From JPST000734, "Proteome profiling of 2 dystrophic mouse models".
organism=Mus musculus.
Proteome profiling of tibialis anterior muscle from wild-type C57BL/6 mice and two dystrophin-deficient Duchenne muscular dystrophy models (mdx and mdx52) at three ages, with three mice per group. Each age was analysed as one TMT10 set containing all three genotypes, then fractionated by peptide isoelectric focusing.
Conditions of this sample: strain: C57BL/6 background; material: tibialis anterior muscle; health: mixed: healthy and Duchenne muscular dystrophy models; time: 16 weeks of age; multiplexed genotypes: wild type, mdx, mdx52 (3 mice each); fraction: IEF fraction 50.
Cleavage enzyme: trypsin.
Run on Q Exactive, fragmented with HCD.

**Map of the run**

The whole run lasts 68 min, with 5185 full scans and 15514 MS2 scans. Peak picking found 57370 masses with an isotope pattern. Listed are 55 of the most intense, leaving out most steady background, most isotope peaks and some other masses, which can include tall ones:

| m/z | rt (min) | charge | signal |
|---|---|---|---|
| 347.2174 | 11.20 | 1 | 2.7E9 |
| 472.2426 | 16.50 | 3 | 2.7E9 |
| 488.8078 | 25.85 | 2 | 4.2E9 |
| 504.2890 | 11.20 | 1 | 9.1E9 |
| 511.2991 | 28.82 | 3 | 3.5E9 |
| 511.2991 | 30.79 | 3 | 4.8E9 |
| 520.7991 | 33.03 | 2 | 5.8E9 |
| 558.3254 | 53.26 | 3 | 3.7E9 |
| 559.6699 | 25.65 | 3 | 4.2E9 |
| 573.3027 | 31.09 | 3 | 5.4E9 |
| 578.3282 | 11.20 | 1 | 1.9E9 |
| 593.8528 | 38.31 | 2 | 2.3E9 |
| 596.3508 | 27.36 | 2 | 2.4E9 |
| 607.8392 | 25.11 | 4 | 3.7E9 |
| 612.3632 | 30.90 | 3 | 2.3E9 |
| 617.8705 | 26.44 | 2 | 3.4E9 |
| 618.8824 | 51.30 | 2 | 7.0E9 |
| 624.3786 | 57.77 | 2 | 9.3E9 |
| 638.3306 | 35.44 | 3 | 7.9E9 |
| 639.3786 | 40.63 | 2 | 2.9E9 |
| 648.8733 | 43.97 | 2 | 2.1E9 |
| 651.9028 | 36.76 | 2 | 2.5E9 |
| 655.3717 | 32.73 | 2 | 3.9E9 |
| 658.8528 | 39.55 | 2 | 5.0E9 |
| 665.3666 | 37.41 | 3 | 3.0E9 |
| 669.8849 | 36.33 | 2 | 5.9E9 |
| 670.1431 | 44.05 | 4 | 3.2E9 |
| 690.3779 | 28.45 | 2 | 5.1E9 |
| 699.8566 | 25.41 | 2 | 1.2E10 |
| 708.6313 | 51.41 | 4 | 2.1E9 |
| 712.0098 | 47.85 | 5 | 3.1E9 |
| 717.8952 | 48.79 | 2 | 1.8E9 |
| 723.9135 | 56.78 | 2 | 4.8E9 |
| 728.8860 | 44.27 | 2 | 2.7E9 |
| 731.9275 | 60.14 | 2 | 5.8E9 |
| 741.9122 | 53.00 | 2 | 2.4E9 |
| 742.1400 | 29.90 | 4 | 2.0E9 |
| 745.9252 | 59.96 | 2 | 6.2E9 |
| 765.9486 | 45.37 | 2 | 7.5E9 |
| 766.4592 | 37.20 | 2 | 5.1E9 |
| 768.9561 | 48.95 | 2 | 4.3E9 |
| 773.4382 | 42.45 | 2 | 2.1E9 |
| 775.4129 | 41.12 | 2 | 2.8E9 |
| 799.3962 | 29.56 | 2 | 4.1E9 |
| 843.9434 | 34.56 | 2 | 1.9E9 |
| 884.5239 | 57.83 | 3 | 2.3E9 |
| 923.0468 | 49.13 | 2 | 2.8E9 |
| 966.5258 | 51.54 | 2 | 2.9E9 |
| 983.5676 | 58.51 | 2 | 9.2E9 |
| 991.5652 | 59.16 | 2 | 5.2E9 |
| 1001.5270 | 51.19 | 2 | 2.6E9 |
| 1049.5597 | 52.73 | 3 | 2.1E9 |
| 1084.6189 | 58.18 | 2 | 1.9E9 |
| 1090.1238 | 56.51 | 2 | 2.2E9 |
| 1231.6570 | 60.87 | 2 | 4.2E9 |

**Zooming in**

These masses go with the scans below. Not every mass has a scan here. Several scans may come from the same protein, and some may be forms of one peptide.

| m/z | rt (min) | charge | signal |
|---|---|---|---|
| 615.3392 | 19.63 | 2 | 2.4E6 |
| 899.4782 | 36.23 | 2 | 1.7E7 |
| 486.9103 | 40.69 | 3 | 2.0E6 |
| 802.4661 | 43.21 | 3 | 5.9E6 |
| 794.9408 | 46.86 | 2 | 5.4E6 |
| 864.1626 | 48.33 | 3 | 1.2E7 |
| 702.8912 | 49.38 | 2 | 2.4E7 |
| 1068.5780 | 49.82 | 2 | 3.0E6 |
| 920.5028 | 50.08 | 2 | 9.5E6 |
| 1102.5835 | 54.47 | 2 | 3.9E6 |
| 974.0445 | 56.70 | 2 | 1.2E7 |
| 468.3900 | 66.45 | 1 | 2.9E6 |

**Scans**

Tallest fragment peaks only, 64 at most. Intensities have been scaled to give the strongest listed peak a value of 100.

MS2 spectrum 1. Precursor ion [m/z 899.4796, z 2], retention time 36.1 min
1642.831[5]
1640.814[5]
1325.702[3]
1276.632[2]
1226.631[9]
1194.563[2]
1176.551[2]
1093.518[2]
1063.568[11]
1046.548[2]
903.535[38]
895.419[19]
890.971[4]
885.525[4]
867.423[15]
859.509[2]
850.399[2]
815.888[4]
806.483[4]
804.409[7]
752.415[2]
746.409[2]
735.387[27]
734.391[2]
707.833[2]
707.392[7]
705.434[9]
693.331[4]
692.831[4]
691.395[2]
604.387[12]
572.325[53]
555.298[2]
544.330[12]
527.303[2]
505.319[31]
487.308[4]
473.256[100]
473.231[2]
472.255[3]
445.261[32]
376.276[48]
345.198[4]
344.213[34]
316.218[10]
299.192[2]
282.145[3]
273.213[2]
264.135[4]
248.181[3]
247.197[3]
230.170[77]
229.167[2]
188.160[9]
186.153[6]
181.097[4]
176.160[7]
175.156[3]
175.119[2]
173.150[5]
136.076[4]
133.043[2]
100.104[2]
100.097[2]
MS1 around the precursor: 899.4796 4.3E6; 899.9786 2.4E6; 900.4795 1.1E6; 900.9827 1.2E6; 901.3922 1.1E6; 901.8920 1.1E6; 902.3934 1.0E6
Matches:
* [TMT6plex]-NEVYC[Carbamidomethyl]PTTVEK[TMT6plex] (prob. 99%)
From: Isoform 3 of Titin (Ttn, A2ASS6-3)
Fragment annotation: imm C(cam) (133.043) | imm Y (136.076) | whole tag (230.170) | a1+ (316.218) | b1+ (344.213) | y1+ (376.276) | a2+ (445.261) | b2+ (473.256) | y2-H2O+ (487.308) | y2+ (505.319) | a3+ (544.330) | b3-NH3+ (555.298) | b3+ (572.325) | y3+ (604.387) | y4+ (705.434) | a4+ (707.392) | b4+ (735.387) | y5+ (806.483) | a5+ (867.423) | y6-H2O+ (885.525) | p-NH3++ (890.971) | b5+ (895.419) | y6+ (903.535) | y7-NH3+ (1046.548) | y7+ (1063.568) | b7+ (1093.518) | b8-H2O+ (1176.551) | b8+ (1194.563) | y8+ (1226.631) | y9+ (1325.702)

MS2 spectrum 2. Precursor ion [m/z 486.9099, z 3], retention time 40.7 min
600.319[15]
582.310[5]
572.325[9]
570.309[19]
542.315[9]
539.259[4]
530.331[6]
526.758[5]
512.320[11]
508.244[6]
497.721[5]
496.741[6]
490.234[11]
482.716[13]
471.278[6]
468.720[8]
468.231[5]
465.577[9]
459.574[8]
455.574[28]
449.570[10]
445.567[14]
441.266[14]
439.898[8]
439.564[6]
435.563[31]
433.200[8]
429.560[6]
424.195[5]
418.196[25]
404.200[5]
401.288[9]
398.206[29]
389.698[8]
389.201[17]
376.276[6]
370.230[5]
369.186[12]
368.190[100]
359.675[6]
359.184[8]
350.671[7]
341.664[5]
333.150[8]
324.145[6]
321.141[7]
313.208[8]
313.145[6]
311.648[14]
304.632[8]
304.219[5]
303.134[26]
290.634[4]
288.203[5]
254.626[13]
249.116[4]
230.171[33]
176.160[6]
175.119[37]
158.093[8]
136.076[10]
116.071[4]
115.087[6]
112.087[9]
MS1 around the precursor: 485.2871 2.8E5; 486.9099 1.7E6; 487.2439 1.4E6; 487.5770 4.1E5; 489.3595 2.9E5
Matches:
* [TMT6plex]-M[Oxidation]SAEINEIIR plus a calcium ion in place of two protons (+37.947 Da), site not determined (prob. 90%)
From: Vinculin (Vcl, Q64727)
Fragment annotation: imm R-NH3 (112.087) | y1-NH3+ (158.093) | y1+ (175.119) | whole tag (230.171) | y2+ (288.203) | y5-NH3++ (333.150) | y5++ (341.664) | y6-H2O++ (389.201) | y6++ (398.206) | y3+ (401.288) | p-CH4SO+++ (465.577) | b3-CH4SO+ (471.278) | b4-CH4SO+ (600.319)

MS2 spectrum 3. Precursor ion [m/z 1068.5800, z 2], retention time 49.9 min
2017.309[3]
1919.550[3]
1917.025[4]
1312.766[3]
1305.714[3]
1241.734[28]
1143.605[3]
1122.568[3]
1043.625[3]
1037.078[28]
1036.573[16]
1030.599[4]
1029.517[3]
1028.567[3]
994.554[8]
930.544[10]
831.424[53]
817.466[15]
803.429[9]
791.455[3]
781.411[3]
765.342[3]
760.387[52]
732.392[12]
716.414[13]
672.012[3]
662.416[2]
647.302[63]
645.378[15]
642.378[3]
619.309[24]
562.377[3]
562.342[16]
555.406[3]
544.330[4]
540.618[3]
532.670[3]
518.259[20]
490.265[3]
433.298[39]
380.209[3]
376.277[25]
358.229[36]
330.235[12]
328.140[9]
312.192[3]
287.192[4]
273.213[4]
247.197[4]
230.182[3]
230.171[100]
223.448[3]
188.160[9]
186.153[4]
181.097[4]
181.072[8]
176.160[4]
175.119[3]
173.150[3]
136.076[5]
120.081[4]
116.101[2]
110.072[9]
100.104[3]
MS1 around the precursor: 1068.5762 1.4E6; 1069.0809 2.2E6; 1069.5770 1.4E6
Matches:
* [TMT6plex]-QC[Carbamidomethyl]ELAPTLLTAM[Oxidation]EGK[TMT6plex] (prob. 99%)
From: Proteasome adapter and scaffold protein ECM29 (Ecpas, Q6PDI5)
Fragment annotation: whole tag (230.171) | int. PTL (312.192) | a1+ (330.235) | b1+ (358.229) | y1+ (376.277) | y2+ (433.298) | a2+ (490.265) | b2+ (518.259) | y3-H2O+ (544.330) | y3+ (562.342) | a3+ (619.309) | y4-CH4SO+ (645.378) | b3+ (647.302) | y5-CH4SO+ (716.414) | a4+ (732.392) | b4+ (760.387) | a5+ (803.429) | y6-CH4SO+ (817.466) | b5+ (831.424) | y7-CH4SO+ (930.544) | y7+ (994.554) | b7+ (1029.517) | p-CH4SO++ (1036.573) | p-CH4SO++ isotope (1037.078) | y8-CH4SO+ (1043.625) | y10-CH4SO+ (1241.734) | y11-CH4SO+ (1312.766)

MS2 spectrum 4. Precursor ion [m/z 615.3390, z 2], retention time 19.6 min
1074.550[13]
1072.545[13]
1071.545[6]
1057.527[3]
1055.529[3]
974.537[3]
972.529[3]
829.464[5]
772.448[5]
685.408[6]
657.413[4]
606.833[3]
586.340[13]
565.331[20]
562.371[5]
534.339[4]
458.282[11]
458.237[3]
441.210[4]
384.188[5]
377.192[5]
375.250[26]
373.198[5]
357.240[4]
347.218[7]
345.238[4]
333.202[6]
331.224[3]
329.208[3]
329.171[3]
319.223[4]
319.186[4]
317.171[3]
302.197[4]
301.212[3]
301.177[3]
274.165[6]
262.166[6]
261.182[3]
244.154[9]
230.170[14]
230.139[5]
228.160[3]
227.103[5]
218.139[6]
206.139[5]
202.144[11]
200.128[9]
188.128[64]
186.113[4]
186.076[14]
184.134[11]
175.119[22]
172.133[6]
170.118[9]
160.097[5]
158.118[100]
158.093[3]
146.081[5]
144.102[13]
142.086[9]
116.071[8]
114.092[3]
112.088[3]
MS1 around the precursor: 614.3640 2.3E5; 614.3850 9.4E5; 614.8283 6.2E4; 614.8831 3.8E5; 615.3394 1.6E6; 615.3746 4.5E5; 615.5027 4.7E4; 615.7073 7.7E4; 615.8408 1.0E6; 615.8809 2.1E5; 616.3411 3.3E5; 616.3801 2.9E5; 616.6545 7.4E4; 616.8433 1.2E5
Matches:
* [TMT6plex]-K[Succinyl]QVSGPER (prob. 40%)
From: Alpha-crystallin B chain (Cryab, P23927), if the peptide is right
Fragment annotation: imm R-NH3 (112.088) | y1-NH3+ (158.093) | y1+ (175.119) | whole tag (230.170) | y3-NH3+ (384.188) | y4-NH3+ (441.210) | y4+ (458.237) | b1+ (458.282) | b2+ (586.340) | a3+ (657.413) | b3+ (685.408) | b4+ (772.448) | b5+ (829.464)

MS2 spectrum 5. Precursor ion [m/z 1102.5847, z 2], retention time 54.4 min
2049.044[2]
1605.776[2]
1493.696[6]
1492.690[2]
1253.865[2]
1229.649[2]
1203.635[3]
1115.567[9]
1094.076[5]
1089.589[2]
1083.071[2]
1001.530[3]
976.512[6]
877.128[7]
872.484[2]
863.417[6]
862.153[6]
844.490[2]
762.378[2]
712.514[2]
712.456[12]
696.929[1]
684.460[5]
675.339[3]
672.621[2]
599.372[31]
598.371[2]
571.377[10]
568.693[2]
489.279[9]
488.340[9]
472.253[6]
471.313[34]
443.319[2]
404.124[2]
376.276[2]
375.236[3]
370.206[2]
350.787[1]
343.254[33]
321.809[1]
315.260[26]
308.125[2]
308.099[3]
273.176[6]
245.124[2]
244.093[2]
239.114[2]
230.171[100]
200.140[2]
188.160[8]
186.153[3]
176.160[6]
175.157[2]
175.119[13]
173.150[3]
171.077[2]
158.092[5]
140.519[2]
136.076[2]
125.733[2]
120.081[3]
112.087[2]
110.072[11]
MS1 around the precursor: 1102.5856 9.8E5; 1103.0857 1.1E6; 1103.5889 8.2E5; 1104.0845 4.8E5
Matches:
* [TMT6plex]-IQQIC[Carbamidomethyl]ENILTSGENLSR (prob. 99%)
From: Glutathione S-transferase LANCL1 (Lancl1, O89112)
Fragment annotation: imm R-NH3 (112.087) | y1-NH3+ (158.092) | y1+ (175.119) | whole tag (230.171) | int. EN (244.093) | y2-NH3+ (245.124) | a1+ (315.260) | b1+ (343.254) | int. QQI (370.206) | y3+ (375.236) | int. C[Carbamidomethyl]EN (404.124) | a2+ (443.319) | b2+ (471.313) | y4-NH3+ (472.253) | y4+ (489.279) | a3+ (571.377) | b3+ (599.372) | y6+ (675.339) | a4+ (684.460) | b4+ (712.456) | y7+ (762.378) | a5+ (844.490) | y8+ (863.417) | b5+ (872.484) | y9+ (976.512) | b6+ (1001.530) | y10+ (1089.589) | p-NH3++ (1094.076) | b7+ (1115.567) | y11+ (1203.635) | y13+ (1492.690) | y14+ (1605.776)

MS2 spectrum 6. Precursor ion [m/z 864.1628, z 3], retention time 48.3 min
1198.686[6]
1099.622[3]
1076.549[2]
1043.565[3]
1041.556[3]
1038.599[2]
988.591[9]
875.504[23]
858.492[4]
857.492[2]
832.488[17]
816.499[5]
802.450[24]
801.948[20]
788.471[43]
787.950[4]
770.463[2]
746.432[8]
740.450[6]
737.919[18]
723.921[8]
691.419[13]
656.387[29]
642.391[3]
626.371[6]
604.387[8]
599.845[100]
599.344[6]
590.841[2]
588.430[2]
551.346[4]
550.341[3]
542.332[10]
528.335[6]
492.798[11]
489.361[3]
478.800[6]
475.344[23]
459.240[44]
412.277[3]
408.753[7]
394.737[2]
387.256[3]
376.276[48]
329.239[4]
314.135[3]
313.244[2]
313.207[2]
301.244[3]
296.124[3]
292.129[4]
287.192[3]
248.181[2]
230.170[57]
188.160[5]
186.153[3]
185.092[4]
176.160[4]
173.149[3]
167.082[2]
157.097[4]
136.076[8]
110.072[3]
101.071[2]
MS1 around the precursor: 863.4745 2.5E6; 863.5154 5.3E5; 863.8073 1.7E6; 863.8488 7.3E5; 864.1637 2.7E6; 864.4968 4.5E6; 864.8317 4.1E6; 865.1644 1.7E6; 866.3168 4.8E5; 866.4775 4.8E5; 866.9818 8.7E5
Matches:
* [TMT6plex]-GGDK[TMT6plex]PAVDLYQLSPSEVK[TMT6plex] (prob. 99%)
From: Phosphorylase b kinase regulatory subunit beta (Phkb, Q7TSH2)
Fragment annotation: imm Q (101.071) | imm Y (136.076) | int. SP-CO (157.097) | int. SP-H2O (167.082) | int. SP (185.092) | whole tag (230.170) | b1+ (287.192) | int. YQ (292.129) | int. PSE-H2O (296.124) | int. PSE (314.135) | y1+ (376.276) | y5++ (394.737) | b4++ (408.753) | b3+ (459.240) | y2+ (475.344) | b6++ (492.798) | b7++ (542.332) | b8-H2O++ (590.841) | b8++ (599.845) | y3+ (604.387) | b9++ (656.387) | y4+ (691.419) | b10++ (737.919) | y5-H2O+ (770.463) | y5+ (788.471) | b11++ (801.948) | b11++ isotope (802.450) | b4+ (816.499) | y6-H2O+ (857.492) | b12++ (858.492) | y6+ (875.504) | y7+ (988.591) | y8-NH3+ (1099.622) | b8+ (1198.686)

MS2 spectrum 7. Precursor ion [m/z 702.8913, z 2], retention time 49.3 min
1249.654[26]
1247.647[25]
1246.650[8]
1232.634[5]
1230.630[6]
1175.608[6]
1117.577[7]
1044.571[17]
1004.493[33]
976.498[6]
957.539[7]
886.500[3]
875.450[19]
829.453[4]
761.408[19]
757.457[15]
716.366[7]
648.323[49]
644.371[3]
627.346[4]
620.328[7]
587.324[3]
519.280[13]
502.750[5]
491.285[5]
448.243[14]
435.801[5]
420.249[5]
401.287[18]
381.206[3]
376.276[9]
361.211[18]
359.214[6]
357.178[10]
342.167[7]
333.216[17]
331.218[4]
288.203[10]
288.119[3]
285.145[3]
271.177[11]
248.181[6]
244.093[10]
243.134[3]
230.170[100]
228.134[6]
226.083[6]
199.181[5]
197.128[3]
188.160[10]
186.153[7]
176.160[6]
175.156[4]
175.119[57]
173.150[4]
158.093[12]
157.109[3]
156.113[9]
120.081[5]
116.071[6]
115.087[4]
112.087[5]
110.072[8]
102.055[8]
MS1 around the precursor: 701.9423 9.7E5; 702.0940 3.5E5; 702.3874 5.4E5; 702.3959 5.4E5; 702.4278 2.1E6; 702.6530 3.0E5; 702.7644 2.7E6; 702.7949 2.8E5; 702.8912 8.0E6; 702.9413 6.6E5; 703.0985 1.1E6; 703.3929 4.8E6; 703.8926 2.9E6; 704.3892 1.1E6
Compared with scan 2, this peptide measures about 53.94 Da lighter. Recurring here: that scan's y1+, y2+ and y3+.
Matches:
* [TMT6plex]-MSAEINEIIR (prob. 99%)
From: Vinculin (Vcl, Q64727)
Fragment annotation: imm E (102.055) | imm R-NH3 (112.087) | y1-H2O+ (157.109) | y1-NH3+ (158.093) | y1+ (175.119) | int. NE-H2O (226.083) | int. IN (228.134) | whole tag (230.170) | int. EI (243.134) | int. NE (244.093) | y2-NH3+ (271.177) | int. SAE (288.119) | y2+ (288.203) | a1+ (333.216) | int. EIN (357.178) | b1+ (361.211) | y3+ (401.287) | a2+ (420.249) | b2+ (448.243) | a3+ (491.285) | b3+ (519.280) | a4+ (620.328) | y5-NH3+ (627.346) | y5+ (644.371) | b4+ (648.323) | y6+ (757.457) | b5+ (761.408) | b6+ (875.450) | y7+ (886.500) | y8+ (957.539) | a7+ (976.498) | b7+ (1004.493) | y9+ (1044.571) | b8+ (1117.577)

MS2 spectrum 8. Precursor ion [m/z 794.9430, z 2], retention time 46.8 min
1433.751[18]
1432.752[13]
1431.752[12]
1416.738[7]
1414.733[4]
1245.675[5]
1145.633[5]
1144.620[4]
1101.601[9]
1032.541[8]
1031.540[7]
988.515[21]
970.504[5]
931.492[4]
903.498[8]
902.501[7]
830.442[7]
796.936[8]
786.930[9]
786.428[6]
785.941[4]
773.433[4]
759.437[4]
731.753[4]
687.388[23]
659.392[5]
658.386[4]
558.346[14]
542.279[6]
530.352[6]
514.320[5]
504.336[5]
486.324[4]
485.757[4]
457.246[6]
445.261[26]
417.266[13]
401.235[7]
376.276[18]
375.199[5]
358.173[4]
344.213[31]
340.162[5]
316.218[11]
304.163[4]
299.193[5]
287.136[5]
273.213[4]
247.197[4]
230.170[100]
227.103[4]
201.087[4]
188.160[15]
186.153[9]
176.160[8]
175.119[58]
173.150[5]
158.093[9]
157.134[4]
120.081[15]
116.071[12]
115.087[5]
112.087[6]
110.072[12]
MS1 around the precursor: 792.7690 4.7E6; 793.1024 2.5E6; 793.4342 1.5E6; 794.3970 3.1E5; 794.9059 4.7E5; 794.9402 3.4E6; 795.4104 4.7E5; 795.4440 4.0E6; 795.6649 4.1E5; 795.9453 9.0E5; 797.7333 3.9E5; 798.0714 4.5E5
Matches:
* [TMT6plex]-NTIEE[Methyl]TGILAER (prob. 90%)
From: Laminin subunit gamma-1 (Lamc1, P02468)
Fragment annotation: imm R-NH3 (112.087) | y1-NH3+ (158.093) | y1+ (175.119) | int. AE (201.087) | whole tag (230.170) | y2-NH3+ (287.136) | y2+ (304.163) | a1+ (316.218) | b1+ (344.213) | y3-NH3+ (358.173) | y3+ (375.199) | a2+ (417.266) | b2+ (445.261) | a3+ (530.352) | b3+ (558.346) | y6+ (658.386) | a4+ (659.392) | b4+ (687.388) | y7+ (759.437) | p-H2O++ (785.941) | p-NH3++ (786.428) | p-NH3++ isotope (786.930) | b5+ (830.442) | y8+ (902.501) | a6+ (903.498) | b6+ (931.492) | b7-H2O+ (970.504) | b7+ (988.515) | y9+ (1031.540) | y9+ isotope (1032.541) | b8+ (1101.601) | y10+ (1144.620) | y10+ isotope (1145.633) | y11+ (1245.675)

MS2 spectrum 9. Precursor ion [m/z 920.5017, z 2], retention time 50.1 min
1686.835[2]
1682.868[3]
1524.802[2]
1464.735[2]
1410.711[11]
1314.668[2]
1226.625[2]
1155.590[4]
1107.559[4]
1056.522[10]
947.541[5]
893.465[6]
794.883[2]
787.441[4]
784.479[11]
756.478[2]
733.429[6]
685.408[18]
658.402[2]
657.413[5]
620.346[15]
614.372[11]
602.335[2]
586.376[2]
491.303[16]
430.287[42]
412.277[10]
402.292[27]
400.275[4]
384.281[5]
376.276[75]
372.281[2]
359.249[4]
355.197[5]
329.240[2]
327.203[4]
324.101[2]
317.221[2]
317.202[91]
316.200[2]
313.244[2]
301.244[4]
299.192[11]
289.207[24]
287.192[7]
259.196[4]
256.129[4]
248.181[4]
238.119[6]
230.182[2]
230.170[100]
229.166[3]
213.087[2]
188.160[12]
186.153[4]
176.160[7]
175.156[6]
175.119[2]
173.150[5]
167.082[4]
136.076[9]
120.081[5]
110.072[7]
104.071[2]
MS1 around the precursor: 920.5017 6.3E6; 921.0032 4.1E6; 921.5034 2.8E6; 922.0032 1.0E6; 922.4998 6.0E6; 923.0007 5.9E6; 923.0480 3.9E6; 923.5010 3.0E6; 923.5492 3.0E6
Matches:
* [TMT6plex]-SLPSAVYC[Carbamidomethyl]IEDK[TMT6plex] (prob. 99%)
From: U4/U6.U5 tri-snRNP-associated protein 1 (Sart1, Q9Z315)
Fragment annotation: imm Y (136.076) | whole tag (230.170) | int. PSA-H2O (238.119) | int. PSA (256.129) | a1+ (289.207) | b1+ (317.202) | int. YC[Carbamidomethyl] (324.101) | int. PSAV (355.197) | y1-NH3+ (359.249) | y1+ (376.276) | a2+ (402.292) | b2-H2O+ (412.277) | b2+ (430.287) | y2+ (491.303) | a4+ (586.376) | y3-H2O+ (602.335) | b4+ (614.372) | y3+ (620.346) | a5+ (657.413) | b5+ (685.408) | y4+ (733.429) | a6+ (756.478) | b6+ (784.479) | y5+ (893.465) | b7+ (947.541) | y6+ (1056.522) | y7+ (1155.590) | y8+ (1226.625) | y10+ (1410.711) | b11+ (1464.735)

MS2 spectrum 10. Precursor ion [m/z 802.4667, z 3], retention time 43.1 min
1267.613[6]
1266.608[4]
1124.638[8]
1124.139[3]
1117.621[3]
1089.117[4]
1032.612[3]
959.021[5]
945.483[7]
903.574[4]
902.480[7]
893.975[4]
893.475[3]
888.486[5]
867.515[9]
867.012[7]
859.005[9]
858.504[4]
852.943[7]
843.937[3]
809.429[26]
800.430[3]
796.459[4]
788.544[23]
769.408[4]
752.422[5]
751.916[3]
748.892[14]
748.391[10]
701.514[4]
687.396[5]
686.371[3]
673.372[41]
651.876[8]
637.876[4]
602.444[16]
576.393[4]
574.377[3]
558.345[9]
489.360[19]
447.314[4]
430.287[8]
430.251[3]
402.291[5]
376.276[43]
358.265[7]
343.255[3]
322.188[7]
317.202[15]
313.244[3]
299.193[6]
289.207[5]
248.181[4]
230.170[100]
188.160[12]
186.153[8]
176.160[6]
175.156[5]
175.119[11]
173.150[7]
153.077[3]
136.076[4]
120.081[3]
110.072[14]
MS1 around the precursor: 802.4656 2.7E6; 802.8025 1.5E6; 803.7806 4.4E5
Matches:
* [TMT6plex]-SLQDQGSK[TMT6plex]AEDSVLLK[TMT6plex] (prob. 99%)
From: Protein Hook homolog 3 (Hook3, Q8BUK6)
Fragment annotation: whole tag (230.170) | a1+ (289.207) | b1+ (317.202) | y1-H2O+ (358.265) | y1+ (376.276) | a2+ (402.291) | b2+ (430.287) | y2+ (489.360) | b3+ (558.345) | y3+ (602.444) | b8++ (651.876) | b4+ (673.372) | b9++ (687.396) | y4+ (701.514) | b10++ (751.916) | b10++ isotope (752.422) | y5+ (788.544) | p-H2O+++ (796.459) | b11-H2O++ (800.430) | b11++ (809.429) | b12-H2O++ (843.937) | b12++ (852.943) | y12-NH3++ (858.504) | y12++ (867.012) | y12++ isotope (867.515) | b13-H2O++ (893.475) | b13-H2O++ isotope (893.975) | b13++ (902.480) | y6+ (903.574) | b7+ (945.483) | b14++ (959.021) | y7+ (1032.612)

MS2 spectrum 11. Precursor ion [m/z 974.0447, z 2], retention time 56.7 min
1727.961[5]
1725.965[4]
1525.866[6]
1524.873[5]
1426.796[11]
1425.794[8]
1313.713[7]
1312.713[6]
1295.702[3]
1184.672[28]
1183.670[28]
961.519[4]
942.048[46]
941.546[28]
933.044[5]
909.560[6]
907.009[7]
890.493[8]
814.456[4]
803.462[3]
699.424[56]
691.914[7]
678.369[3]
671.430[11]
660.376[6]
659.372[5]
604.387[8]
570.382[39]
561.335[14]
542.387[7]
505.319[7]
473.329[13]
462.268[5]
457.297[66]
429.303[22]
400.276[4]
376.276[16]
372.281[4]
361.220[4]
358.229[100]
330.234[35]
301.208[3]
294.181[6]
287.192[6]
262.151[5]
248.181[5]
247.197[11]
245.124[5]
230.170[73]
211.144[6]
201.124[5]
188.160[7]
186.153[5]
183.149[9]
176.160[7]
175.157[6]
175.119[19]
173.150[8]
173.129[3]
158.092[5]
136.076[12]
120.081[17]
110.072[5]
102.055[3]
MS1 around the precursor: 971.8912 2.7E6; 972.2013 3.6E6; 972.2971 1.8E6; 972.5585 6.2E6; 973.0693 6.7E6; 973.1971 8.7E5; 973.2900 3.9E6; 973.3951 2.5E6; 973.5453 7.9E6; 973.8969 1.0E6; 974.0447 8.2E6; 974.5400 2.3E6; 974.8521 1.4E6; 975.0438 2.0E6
Matches:
* [TMT6plex]-QVLEPLM[Oxidation]SLEVTVSR at M+1 (prob. 99%)
From: Ribosome-releasing factor 2, mitochondrial (Gfm2, Q8R2Q4)
Fragment annotation: imm E (102.055) | y1-NH3+ (158.092) | int. SL-CO (173.129) | y1+ (175.119) | int. PL-CO (183.149) | int. SL (201.124) | int. PL (211.144) | whole tag (230.170) | y2-NH3+ (245.124) | y2+ (262.151) | a1+ (330.234) | b1+ (358.229) | y3+ (361.220) | a2+ (429.303) | b2+ (457.297) | y4+ (462.268) | a3+ (542.387) | y5+ (561.335) | b3+ (570.382) | a4+ (671.430) | b4+ (699.424) | y7+ (803.462) | y8+ (890.493) | b6+ (909.560) | p-CH4SO++ (941.546) | p-CH4SO++ isotope (942.048) | y11-CH4SO+ (1183.670) | y11-CH4SO+ isotope (1184.672) | y12-CH4SO+ (1312.713) | y12-CH4SO+ isotope (1313.713) | y13-CH4SO+ (1425.794) | y13-CH4SO+ isotope (1426.796) | y14-CH4SO+ (1524.873) | y14-CH4SO+ isotope (1525.866)

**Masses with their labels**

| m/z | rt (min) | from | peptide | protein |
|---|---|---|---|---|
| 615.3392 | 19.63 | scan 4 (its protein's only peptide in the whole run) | [TMT6plex]-K[Succinyl]QVSGPER (only a guess) | Cryab, if the peptide is right (rests on one peptide) |
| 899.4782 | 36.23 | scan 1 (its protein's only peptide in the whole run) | [TMT6plex]-NEVYC[Carbamidomethyl]PTTVEK[TMT6plex] | Ttn (rests on one peptide) |
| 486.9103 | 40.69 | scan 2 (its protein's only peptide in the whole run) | [TMT6plex]-M[Oxidation]SAEINEIIR + a calcium ion in place of two protons (+37.947 Da) (site open) | Vcl (rests on one peptide) |
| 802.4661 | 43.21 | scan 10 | [TMT6plex]-SLQDQGSK[TMT6plex]AEDSVLLK[TMT6plex] | Hook3 |
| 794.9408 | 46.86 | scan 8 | [TMT6plex]-NTIEE[Methyl]TGILAER | Lamc1 |
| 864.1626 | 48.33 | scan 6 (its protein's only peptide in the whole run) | [TMT6plex]-GGDK[TMT6plex]PAVDLYQLSPSEVK[TMT6plex] | Phkb (rests on one peptide) |
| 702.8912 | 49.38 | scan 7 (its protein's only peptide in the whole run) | [TMT6plex]-MSAEINEIIR | Vcl (rests on one peptide) |
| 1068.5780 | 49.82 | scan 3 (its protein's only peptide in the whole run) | [TMT6plex]-QC[Carbamidomethyl]ELAPTLLTAM[Oxidation]EGK[TMT6plex] | Ecpas (rests on one peptide) |
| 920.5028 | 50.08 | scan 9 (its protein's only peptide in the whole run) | [TMT6plex]-SLPSAVYC[Carbamidomethyl]IEDK[TMT6plex] | Sart1 (rests on one peptide) |
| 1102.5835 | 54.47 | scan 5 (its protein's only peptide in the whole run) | [TMT6plex]-IQQIC[Carbamidomethyl]ENILTSGENLSR | Lancl1 (rests on one peptide) |
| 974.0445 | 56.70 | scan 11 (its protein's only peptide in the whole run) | [TMT6plex]-QVLEPLM[Oxidation]SLEVTVSR at M+1 | Gfm2 (rests on one peptide) |
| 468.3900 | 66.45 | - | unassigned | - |